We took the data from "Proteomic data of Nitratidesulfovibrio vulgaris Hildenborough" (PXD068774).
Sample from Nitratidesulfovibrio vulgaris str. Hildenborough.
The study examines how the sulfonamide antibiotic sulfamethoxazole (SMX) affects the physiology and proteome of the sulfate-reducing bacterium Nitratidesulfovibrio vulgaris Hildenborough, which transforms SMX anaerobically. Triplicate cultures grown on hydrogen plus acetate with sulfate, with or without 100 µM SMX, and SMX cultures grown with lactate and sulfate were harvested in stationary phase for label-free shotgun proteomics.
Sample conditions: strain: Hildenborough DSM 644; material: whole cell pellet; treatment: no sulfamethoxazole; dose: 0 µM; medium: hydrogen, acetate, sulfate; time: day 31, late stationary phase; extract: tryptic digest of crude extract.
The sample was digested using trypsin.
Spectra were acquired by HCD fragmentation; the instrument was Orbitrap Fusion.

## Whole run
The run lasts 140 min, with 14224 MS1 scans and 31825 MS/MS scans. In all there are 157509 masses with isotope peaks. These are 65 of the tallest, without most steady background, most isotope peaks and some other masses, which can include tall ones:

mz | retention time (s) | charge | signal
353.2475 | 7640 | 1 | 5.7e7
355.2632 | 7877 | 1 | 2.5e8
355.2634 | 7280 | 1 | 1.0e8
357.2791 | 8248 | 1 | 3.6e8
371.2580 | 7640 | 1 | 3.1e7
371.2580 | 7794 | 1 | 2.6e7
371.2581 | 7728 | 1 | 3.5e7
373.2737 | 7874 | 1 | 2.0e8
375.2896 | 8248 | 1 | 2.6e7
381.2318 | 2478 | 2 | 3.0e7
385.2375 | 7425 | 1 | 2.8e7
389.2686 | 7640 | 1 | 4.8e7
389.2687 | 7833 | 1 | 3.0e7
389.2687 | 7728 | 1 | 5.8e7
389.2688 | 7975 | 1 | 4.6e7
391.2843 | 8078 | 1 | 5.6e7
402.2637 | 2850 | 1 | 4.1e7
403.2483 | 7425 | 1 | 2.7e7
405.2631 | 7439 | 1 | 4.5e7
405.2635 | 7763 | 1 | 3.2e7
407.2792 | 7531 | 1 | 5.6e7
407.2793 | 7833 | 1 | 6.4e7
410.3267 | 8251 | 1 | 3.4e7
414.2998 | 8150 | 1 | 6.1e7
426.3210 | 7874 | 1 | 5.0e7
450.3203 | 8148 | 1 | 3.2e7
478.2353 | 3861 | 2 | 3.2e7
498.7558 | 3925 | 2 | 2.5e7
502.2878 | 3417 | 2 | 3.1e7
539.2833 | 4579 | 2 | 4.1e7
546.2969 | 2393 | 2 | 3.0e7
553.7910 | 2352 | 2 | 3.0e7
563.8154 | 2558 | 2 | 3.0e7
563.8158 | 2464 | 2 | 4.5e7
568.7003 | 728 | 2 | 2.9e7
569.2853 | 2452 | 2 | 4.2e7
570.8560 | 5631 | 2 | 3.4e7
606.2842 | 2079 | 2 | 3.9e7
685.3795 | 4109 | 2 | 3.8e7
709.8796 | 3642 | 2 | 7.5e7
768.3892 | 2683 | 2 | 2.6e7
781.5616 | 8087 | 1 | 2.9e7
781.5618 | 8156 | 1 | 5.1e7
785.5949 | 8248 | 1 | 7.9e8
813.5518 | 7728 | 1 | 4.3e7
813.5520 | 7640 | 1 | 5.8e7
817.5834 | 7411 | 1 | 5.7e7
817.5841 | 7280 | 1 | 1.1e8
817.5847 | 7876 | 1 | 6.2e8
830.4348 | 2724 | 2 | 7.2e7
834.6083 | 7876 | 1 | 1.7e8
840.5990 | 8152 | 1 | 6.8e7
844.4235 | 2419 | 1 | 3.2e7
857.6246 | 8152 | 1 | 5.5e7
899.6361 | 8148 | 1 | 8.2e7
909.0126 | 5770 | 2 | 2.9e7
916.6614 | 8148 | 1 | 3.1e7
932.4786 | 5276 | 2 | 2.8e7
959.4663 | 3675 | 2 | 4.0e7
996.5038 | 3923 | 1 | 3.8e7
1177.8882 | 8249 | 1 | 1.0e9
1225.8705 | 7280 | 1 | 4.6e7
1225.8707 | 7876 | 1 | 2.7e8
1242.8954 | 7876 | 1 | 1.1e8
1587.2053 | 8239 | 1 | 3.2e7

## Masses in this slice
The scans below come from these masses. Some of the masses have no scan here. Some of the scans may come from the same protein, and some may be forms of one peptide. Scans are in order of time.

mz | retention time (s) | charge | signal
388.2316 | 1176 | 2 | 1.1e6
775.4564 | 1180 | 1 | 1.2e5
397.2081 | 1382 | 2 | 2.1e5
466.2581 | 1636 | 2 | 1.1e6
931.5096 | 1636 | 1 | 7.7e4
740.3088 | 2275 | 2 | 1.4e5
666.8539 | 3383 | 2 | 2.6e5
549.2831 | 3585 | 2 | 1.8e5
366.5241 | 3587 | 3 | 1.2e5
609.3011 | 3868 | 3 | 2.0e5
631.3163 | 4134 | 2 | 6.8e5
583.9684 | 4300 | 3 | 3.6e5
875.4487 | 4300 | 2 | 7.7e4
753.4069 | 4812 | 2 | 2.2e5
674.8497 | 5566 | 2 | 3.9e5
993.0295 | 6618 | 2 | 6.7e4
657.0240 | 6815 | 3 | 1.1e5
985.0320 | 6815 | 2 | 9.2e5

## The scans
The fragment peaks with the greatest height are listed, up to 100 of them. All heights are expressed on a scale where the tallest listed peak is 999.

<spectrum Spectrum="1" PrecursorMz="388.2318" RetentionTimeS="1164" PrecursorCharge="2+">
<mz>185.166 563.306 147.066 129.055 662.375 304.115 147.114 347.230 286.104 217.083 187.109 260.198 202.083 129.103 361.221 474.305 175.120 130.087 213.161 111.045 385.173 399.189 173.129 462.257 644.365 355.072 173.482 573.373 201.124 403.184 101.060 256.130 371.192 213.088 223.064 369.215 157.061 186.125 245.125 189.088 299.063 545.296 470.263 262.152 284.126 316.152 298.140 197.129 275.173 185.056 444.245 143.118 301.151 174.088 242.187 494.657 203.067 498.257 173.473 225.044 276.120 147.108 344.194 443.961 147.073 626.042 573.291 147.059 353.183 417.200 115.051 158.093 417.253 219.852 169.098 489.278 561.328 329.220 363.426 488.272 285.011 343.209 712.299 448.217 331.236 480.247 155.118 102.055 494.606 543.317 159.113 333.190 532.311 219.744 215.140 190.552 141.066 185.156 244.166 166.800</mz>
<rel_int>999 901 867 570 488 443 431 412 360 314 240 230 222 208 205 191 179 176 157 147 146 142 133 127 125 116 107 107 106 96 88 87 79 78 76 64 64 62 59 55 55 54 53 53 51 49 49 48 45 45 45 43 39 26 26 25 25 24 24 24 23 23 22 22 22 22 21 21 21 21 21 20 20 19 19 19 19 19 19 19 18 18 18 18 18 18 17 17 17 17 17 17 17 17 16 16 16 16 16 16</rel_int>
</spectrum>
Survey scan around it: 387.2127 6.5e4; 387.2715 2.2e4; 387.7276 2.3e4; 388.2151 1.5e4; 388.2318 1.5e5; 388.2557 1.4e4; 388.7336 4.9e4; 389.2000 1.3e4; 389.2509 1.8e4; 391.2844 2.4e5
Putative IDs:
  IVTDSIK | firm
From: Probable membrane transporter protein (DVU_0251, Q72FG3)
Fragment ions: y1-H2O (129.103); y1-NH3 (130.087); y1 (147.114); a2 (185.166); b2 (213.161); y2-H2O (242.187); y2 (260.198); int. TDS-H2O (286.104); int. VTD-H2O (298.140); int. TDS (304.115); int. VTD (316.152); y3-H2O (329.220); y3 (347.230); int. VTDS (403.184); int. TDSI (417.200); y4-H2O (444.245); y4 (462.257); b5-H2O (498.257); y5-H2O (545.296); y5 (563.306); y6-H2O (644.365); y6 (662.375)
Likely interfering peptide: SNVIVSR, charge 2, m/z 387.73; its peaks: y1 (175.120); b2 (202.083); y2 (262.152); b3 (301.151); y3 (361.221); y4 (474.305); y5 (573.373)

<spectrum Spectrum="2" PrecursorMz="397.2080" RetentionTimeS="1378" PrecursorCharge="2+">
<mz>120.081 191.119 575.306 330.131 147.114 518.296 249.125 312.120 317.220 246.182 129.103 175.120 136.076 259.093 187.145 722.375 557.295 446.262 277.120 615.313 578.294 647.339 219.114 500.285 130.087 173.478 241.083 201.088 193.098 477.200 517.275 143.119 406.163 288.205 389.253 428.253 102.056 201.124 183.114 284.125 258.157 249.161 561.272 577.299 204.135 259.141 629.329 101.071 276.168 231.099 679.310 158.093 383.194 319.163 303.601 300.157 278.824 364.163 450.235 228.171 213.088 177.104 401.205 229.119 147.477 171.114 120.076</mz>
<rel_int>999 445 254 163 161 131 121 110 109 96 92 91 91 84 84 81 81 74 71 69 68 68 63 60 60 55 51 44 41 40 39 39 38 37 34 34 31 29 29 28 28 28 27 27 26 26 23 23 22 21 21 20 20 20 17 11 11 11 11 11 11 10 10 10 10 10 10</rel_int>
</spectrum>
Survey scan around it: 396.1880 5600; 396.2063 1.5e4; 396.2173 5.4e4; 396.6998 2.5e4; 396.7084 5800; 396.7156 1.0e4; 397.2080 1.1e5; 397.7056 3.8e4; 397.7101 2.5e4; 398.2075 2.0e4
Putative IDs:
  AFEEAVK | firm
From: Probable membrane transporter protein (DVU_0251, Q72FG3)
Fragment ions: Imm-E (102.056); Imm-F (120.081); y1-H2O (129.103); y1-NH3 (130.087); int. AV-CO (143.119); y1 (147.114); int. AV (171.114); a2 (191.119); int. EA (201.088); b2 (219.114); y2-H2O (228.171); int. EE-CO (231.099); int. EE-H2O (241.083); y2 (246.182); int. FE-CO (249.125); int. EE (259.093); int. FE (277.120); int. EAV (300.157); int. EEA-H2O (312.120); y3 (317.220); int. EEA (330.131); int. FEE (406.163); y4-H2O (428.253); y4 (446.262); b4 (477.200); y5-H2O (557.295); y5 (575.306); y6 (722.375)

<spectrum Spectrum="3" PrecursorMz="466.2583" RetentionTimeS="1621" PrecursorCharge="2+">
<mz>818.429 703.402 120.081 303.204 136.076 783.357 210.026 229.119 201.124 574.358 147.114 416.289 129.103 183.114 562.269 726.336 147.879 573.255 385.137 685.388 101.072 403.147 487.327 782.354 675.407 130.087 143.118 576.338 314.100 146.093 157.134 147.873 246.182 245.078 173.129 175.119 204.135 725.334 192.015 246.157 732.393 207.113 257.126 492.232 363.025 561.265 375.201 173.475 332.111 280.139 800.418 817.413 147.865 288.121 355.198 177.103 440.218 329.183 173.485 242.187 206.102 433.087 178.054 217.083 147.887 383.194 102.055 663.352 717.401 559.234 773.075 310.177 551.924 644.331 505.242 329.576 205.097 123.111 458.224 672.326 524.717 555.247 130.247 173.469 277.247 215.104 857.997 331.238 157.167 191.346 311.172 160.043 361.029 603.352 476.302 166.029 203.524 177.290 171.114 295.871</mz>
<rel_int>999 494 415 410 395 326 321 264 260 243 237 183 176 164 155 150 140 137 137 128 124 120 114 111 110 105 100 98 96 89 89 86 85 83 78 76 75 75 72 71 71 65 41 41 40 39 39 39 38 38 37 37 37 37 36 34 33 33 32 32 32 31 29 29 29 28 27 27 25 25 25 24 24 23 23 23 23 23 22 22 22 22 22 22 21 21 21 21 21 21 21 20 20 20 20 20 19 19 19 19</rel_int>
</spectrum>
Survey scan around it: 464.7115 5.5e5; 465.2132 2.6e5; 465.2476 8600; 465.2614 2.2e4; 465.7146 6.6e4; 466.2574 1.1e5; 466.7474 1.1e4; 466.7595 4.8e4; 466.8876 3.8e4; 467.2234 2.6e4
Putative IDs:
  IDESAIGVK | firm
From: Probable membrane transporter protein (DVU_0251, Q72FG3)
Fragment ions: Imm-E (102.055); y1-H2O (129.103); y1-NH3 (130.087); y1 (147.114); a2 (201.124); b2 (229.119); y2 (246.182); int. ESA (288.121); y3 (303.204); int. DES-H2O (314.100); int. SAIG (329.183); int. DES (332.111); int. DESA (403.147); y4 (416.289); y5 (487.327); y6 (574.358); y7-H2O (685.388); y7 (703.402); y8-H2O (800.418); y8 (818.429)

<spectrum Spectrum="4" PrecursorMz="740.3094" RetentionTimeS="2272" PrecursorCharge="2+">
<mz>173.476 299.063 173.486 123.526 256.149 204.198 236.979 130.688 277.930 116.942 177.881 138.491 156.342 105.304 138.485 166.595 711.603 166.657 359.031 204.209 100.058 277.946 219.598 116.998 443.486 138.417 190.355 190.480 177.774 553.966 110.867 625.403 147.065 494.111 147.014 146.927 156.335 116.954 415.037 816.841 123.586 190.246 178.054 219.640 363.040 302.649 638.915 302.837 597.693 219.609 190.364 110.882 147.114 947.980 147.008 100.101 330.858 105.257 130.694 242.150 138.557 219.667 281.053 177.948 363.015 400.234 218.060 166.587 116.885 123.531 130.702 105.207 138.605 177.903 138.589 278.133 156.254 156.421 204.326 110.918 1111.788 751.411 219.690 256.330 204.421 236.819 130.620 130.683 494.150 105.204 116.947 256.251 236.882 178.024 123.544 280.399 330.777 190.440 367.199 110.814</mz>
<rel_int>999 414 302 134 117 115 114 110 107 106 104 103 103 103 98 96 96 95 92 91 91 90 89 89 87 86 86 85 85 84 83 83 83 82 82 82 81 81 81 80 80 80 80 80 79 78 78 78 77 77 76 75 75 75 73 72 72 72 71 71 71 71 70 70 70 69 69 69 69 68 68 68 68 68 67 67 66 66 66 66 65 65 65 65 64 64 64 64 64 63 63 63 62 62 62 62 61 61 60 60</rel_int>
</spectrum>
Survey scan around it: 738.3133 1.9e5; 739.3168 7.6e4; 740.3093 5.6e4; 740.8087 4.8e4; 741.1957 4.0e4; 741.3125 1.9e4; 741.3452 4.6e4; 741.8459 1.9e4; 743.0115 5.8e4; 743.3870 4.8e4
Putative IDs: unidentified

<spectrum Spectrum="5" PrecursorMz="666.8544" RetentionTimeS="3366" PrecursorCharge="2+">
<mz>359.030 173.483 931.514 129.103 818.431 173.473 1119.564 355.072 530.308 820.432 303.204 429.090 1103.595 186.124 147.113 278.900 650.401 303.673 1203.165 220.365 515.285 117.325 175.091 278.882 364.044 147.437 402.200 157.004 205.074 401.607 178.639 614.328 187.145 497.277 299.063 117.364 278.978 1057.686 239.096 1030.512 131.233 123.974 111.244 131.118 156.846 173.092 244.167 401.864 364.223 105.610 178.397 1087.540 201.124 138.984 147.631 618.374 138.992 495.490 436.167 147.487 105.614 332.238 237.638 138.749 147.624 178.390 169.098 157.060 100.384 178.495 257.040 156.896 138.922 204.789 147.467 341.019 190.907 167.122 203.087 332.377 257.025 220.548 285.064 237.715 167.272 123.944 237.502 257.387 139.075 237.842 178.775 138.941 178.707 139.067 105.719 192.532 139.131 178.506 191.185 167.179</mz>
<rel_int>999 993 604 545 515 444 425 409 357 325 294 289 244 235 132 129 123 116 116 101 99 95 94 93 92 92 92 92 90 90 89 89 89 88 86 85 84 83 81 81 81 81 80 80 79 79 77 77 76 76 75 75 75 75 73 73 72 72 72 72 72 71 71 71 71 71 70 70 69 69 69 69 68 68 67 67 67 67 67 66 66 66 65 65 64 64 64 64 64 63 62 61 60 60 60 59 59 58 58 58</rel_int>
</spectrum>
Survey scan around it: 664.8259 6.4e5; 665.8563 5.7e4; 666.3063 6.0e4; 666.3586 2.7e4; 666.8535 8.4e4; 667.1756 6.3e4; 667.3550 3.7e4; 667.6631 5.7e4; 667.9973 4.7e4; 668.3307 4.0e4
Compared with scan 3, the neutral mass is about 401.19 Da heavier. The peaks in common include scan 3's y1, y3 and y8.
Putative IDs:
  SGEKIDESAIGVK | firm
From: Probable membrane transporter protein (DVU_0251, Q72FG3)
Fragment ions: y1-H2O (129.103); y1 (147.113); y3 (303.204); b4 (402.200); b5-H2O (497.277); b5 (515.285); y10(2+) (530.308); y8 (818.431); y9 (931.514); b10 (1030.512); b11 (1087.540)

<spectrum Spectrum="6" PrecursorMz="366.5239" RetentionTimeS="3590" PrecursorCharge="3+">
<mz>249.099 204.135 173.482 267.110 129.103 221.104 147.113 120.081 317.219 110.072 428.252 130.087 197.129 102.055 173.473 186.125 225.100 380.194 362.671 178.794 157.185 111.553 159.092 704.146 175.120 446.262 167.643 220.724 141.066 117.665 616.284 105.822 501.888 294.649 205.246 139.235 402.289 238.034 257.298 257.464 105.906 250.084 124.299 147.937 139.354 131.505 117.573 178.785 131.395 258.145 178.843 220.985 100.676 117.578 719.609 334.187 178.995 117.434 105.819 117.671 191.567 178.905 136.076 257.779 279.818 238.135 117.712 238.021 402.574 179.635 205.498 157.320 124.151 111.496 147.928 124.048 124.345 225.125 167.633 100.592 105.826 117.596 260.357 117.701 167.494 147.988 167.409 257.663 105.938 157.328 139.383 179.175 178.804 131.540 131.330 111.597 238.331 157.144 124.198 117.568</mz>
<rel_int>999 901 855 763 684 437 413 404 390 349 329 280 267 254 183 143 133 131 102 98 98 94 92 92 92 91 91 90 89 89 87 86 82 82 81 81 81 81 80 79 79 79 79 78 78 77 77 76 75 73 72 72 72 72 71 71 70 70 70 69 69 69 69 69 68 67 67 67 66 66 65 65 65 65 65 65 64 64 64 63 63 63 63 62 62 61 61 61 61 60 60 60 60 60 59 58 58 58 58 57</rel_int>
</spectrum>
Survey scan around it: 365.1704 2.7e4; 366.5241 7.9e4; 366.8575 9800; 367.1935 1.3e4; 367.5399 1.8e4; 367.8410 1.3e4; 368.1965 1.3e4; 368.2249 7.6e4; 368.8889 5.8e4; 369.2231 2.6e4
Putative IDs:
  EHIGGGTELGK | firm
From: Adenylate kinase (adk, Q72AR0)
Fragment ions: a1 (102.055); Imm-H (110.072); y1-H2O (129.103); y1-NH3 (130.087); y1 (147.113); y2-H2O (186.125); y2 (204.135); b2-H2O (249.099); b2 (267.110); y3 (317.219); b3 (380.194); y4-H2O (428.252); y4 (446.262)

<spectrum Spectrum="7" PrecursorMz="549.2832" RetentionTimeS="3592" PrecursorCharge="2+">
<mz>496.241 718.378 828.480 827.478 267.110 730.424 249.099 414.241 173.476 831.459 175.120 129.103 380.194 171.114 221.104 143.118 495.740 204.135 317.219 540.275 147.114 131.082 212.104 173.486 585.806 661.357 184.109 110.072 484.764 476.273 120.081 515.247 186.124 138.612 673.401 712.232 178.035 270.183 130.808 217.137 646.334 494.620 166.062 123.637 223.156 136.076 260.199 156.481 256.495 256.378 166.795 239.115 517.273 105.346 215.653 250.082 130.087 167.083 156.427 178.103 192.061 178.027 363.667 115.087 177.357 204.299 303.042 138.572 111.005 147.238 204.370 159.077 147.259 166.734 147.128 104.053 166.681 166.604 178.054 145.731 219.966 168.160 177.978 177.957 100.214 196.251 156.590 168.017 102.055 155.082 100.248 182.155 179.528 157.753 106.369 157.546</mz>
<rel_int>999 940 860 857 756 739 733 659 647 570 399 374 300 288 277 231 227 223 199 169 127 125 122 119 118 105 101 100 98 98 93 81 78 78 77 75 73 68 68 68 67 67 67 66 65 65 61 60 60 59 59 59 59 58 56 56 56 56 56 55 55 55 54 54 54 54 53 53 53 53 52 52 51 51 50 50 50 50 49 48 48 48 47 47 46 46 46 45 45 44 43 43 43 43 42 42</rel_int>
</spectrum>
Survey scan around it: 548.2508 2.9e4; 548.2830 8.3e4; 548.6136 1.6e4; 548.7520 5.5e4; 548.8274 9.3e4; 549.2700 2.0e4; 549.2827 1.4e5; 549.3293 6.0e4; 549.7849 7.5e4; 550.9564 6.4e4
The same neutral mass as scan 6, in a different charge state and at about the same time. Shared peaks include scan 6's b2, b3, y1, y2 and y3.
Putative IDs:
  EHIGGGTELGK | firm
From: Adenylate kinase (adk, Q72AR0)
Fragment ions: a1 (102.055); Imm-H (110.072); y1-H2O (129.103); y1-NH3 (130.087); y1 (147.114); y2-H2O (186.124); y2 (204.135); a2 (239.115); b2-H2O (249.099); b2 (267.110); y3 (317.219); b3 (380.194); y10(2+) (484.764); parent-H2O(2+) (540.275); y7 (661.357); y8 (718.378); y9 (831.459)

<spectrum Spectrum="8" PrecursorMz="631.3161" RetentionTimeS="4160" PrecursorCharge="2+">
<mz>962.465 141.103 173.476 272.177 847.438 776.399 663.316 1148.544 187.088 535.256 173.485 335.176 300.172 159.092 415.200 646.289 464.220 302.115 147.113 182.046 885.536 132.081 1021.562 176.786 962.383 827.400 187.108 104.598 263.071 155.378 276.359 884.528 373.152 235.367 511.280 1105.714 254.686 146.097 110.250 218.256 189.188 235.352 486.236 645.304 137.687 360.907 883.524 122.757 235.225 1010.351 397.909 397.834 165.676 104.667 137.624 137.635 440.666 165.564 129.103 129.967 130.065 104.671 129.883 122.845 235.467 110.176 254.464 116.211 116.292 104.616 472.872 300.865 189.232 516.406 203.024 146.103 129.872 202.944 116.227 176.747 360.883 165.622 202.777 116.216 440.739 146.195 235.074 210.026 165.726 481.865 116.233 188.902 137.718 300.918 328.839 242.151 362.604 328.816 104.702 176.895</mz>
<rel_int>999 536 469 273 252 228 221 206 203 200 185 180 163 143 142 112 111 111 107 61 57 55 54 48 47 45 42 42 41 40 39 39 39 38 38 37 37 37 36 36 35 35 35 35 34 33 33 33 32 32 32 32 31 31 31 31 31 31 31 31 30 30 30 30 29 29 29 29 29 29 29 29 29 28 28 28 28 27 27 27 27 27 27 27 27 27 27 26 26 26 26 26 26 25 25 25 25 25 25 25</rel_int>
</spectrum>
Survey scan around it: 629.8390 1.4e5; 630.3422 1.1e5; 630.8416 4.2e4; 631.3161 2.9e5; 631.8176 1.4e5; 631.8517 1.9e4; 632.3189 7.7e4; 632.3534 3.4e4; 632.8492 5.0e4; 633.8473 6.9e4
Putative IDs:
  LWDALQAEGMK | firm
From: Adenylate kinase (adk, Q72AR0)
Fragment ions: y1-H2O (129.103); y1 (147.113); Imm-W (159.092); int. LQ (242.151); a2 (272.177); b2 (300.172); int. WD (302.115); y3 (335.176); int. WDA (373.152); b3 (415.200); y4 (464.220); b4 (486.236); y5 (535.256); y6-H2O (645.304); y6-NH3 (646.289); y6 (663.316); y7 (776.399); y8 (847.438); y9 (962.465); y10 (1148.544)

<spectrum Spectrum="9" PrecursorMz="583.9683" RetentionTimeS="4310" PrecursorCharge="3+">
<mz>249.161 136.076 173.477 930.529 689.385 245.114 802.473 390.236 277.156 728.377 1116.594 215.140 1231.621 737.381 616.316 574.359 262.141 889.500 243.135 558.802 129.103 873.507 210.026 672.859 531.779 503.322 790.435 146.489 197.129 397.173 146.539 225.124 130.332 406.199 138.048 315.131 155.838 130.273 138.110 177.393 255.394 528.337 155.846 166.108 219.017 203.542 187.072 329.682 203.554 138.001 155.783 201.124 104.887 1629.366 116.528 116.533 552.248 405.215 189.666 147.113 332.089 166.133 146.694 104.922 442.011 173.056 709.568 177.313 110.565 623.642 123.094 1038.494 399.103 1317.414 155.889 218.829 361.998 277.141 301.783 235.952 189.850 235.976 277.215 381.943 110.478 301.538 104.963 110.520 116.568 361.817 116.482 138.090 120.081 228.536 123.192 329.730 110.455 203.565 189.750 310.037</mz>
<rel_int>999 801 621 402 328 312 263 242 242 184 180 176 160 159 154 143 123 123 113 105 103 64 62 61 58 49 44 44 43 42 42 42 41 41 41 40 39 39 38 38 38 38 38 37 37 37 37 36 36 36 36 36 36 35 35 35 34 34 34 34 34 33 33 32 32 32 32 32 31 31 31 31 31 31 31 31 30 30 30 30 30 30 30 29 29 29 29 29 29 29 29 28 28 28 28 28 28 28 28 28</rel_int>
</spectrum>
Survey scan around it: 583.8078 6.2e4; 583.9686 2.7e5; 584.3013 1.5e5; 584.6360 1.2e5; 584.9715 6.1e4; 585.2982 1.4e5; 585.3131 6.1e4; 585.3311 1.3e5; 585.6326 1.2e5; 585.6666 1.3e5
Putative IDs:
  YIELDGEGAIDAIKDK | firm
From: Adenylate kinase (adk, Q72AR0)
Fragment ions: y1-H2O (129.103); Imm-Y (136.076); y1 (147.113); int. DG (173.056); int. GE (187.072); int. IE-CO (215.140); int. IE-H2O (225.124); int. IE (243.135); y2-NH3 (245.114); a2 (249.161); y2 (262.141); b2 (277.156); int. GEGA (315.131); y3 (390.236); b3 (406.199); y4 (503.322); y11(2+) (558.802); y5 (574.359); y12(2+) (616.316); y13(2+) (672.859); y6 (689.385); y14-H2O(2+) (728.377); y14(2+) (737.381); y7 (802.473); y8 (873.507); y9 (930.529); y11 (1116.594); y12 (1231.621)

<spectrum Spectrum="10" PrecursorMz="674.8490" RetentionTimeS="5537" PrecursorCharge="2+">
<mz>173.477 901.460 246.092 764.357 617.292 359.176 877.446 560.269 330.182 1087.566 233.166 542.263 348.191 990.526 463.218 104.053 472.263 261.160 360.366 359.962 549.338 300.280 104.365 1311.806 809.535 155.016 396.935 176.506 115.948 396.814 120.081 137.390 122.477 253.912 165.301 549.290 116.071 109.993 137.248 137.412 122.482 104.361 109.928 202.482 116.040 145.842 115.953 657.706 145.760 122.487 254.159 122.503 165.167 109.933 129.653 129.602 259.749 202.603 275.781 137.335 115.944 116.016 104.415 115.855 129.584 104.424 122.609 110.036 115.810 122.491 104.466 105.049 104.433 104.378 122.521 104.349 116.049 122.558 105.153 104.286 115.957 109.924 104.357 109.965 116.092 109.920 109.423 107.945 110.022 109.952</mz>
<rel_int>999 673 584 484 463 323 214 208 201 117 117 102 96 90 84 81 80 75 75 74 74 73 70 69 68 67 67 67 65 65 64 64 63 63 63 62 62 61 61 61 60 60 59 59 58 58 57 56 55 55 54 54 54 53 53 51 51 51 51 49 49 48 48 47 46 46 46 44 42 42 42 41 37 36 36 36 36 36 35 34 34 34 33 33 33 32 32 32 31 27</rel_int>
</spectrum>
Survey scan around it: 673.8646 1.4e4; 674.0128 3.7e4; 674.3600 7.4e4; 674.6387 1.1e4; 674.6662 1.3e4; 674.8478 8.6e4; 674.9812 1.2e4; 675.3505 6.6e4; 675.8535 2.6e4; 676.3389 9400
Putative IDs:
  MNILIFGPN(+0.98)GSGK | firm
From: Adenylate kinase (adk, Q72AR0)
Fragment ions: Imm-M (104.053); Imm-F (120.081); b2 (246.092); y4-H2O (330.182); y4 (348.191); b3 (359.176); y5 (463.218); b4 (472.263); y6-H2O (542.263); y6 (560.269); y7 (617.292); y8 (764.357); y9 (877.446); y10 (990.526)

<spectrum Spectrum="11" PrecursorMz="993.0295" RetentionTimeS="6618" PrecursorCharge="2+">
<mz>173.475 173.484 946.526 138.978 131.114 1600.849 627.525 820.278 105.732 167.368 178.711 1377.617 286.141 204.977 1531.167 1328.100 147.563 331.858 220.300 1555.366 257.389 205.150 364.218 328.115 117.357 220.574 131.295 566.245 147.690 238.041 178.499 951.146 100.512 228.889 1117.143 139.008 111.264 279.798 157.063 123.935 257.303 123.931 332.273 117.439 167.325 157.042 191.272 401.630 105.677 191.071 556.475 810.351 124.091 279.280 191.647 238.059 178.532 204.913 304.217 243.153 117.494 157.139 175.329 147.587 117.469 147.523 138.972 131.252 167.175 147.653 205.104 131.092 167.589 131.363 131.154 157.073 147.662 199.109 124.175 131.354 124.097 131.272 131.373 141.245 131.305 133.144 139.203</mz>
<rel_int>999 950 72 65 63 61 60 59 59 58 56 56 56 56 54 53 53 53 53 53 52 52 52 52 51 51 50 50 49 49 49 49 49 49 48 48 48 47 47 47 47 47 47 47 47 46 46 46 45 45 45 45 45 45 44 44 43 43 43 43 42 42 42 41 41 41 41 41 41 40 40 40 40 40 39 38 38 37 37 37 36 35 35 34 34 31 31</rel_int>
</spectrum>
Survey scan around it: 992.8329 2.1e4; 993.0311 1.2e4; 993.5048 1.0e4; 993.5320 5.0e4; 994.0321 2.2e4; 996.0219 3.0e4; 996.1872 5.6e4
Putative IDs:
  GDLVPDDITIPM(+15.99)VLETLK | tentative
From: Adenylate kinase (adk, Q72AR0), if the peptide is right
Fragment ions: b3 (286.141); y8 (946.526); y14 (1600.849)

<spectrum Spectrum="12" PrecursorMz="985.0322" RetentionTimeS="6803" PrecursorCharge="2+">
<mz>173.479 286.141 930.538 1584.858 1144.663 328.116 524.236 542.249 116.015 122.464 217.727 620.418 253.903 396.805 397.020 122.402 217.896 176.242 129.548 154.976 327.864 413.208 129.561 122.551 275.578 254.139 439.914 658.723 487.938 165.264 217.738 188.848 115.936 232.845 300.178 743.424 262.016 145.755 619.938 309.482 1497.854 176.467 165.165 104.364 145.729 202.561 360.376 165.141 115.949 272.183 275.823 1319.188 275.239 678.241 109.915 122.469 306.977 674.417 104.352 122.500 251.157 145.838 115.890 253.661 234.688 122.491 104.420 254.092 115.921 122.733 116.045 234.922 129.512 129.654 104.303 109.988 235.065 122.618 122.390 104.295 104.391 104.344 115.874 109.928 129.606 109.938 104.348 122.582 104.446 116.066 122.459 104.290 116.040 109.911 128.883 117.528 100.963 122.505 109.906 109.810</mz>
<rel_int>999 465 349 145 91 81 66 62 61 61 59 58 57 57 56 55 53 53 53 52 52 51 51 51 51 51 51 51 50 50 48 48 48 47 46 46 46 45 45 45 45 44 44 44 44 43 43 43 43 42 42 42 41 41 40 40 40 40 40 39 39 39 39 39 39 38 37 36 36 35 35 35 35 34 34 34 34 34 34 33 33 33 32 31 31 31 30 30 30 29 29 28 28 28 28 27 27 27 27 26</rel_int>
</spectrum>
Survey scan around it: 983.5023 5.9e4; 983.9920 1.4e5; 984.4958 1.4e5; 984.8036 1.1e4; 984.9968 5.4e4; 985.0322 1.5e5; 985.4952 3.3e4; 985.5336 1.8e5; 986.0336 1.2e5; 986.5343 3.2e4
Putative IDs:
  GDLVPDDITIPMVLETLK | tentative
From: Adenylate kinase (adk, Q72AR0), if the peptide is right
Fragment ions: b3 (286.141); y8 (930.538); y10 (1144.663); y14 (1584.858)

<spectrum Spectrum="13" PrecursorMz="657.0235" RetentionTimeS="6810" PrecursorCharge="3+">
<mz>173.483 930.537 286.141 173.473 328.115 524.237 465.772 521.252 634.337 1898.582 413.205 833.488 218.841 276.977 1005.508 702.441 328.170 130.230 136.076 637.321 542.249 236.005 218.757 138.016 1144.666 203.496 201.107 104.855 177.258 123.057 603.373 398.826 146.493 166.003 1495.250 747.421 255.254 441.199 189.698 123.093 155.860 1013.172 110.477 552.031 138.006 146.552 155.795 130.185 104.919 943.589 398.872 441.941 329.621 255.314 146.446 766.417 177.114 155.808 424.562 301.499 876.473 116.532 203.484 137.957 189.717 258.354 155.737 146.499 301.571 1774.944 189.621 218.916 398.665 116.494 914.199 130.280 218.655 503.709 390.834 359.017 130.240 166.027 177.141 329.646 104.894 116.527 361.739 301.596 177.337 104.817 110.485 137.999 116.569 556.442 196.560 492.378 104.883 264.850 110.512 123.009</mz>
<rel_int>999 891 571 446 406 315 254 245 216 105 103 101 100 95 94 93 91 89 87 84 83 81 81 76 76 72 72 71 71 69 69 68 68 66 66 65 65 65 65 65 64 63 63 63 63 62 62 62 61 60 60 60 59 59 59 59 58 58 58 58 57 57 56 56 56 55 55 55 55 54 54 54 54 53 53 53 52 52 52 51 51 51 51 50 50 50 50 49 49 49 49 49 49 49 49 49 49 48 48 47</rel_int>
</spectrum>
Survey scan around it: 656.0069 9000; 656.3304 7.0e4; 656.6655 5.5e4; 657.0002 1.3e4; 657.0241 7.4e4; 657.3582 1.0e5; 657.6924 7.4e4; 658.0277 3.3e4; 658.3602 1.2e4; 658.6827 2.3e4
Putative IDs:
  GDLVPDDITIPMVLETLK | good
From: Adenylate kinase (adk, Q72AR0)
Fragment ions: b3 (286.141); int. PDD (328.115); int. PMV (328.170); int. PDDI (441.199); y8(2+) (465.772); int. PDDIT (542.249); y5 (603.373); y6 (702.441); y7 (833.488); y8 (930.537); y10 (1144.666)

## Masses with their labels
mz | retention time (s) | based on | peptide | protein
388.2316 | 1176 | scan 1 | IVTDSIK | Probable membrane transporter protein (Q72FG3)
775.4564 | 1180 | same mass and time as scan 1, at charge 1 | IVTDSIK | Probable membrane transporter protein (Q72FG3)
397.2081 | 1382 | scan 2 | AFEEAVK | Probable membrane transporter protein (Q72FG3)
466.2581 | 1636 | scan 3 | IDESAIGVK | Probable membrane transporter protein (Q72FG3)
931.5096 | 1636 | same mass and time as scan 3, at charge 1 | IDESAIGVK | Probable membrane transporter protein (Q72FG3)
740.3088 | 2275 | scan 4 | no label | -
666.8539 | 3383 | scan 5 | SGEKIDESAIGVK | Probable membrane transporter protein (Q72FG3)
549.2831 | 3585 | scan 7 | EHIGGGTELGK | adk
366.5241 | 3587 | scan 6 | EHIGGGTELGK | adk
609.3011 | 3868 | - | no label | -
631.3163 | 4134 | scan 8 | LWDALQAEGMK | adk
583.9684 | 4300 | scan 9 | YIELDGEGAIDAIKDK | adk
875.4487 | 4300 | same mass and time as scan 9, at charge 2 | YIELDGEGAIDAIKDK | adk
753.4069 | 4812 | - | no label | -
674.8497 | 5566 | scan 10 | MNILIFGPN(+0.98)GSGK | adk
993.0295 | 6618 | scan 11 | GDLVPDDITIPM(+15.99)VLETLK (uncertain) | adk, if the peptide is right
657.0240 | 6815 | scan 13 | GDLVPDDITIPMVLETLK | adk
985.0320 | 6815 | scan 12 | GDLVPDDITIPMVLETLK (uncertain) | adk, if the peptide is right

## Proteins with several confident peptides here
- Scans 1, 2, 3 and 5: 4 peptides of Probable membrane transporter protein (DVU_0251, Q72FG3). These scans cover residues 54-60, 152-158 and 162-174 of its 320 residues.
- Scans 6, 7, 8, 9, 10 and 13: 5 peptides of Adenylate kinase (adk, Q72AR0). These scans cover residues 1-13, 37-47, 56-73, 95-105 and 202-217 of its 223 residues. Scans 11 and 12 may belong here too.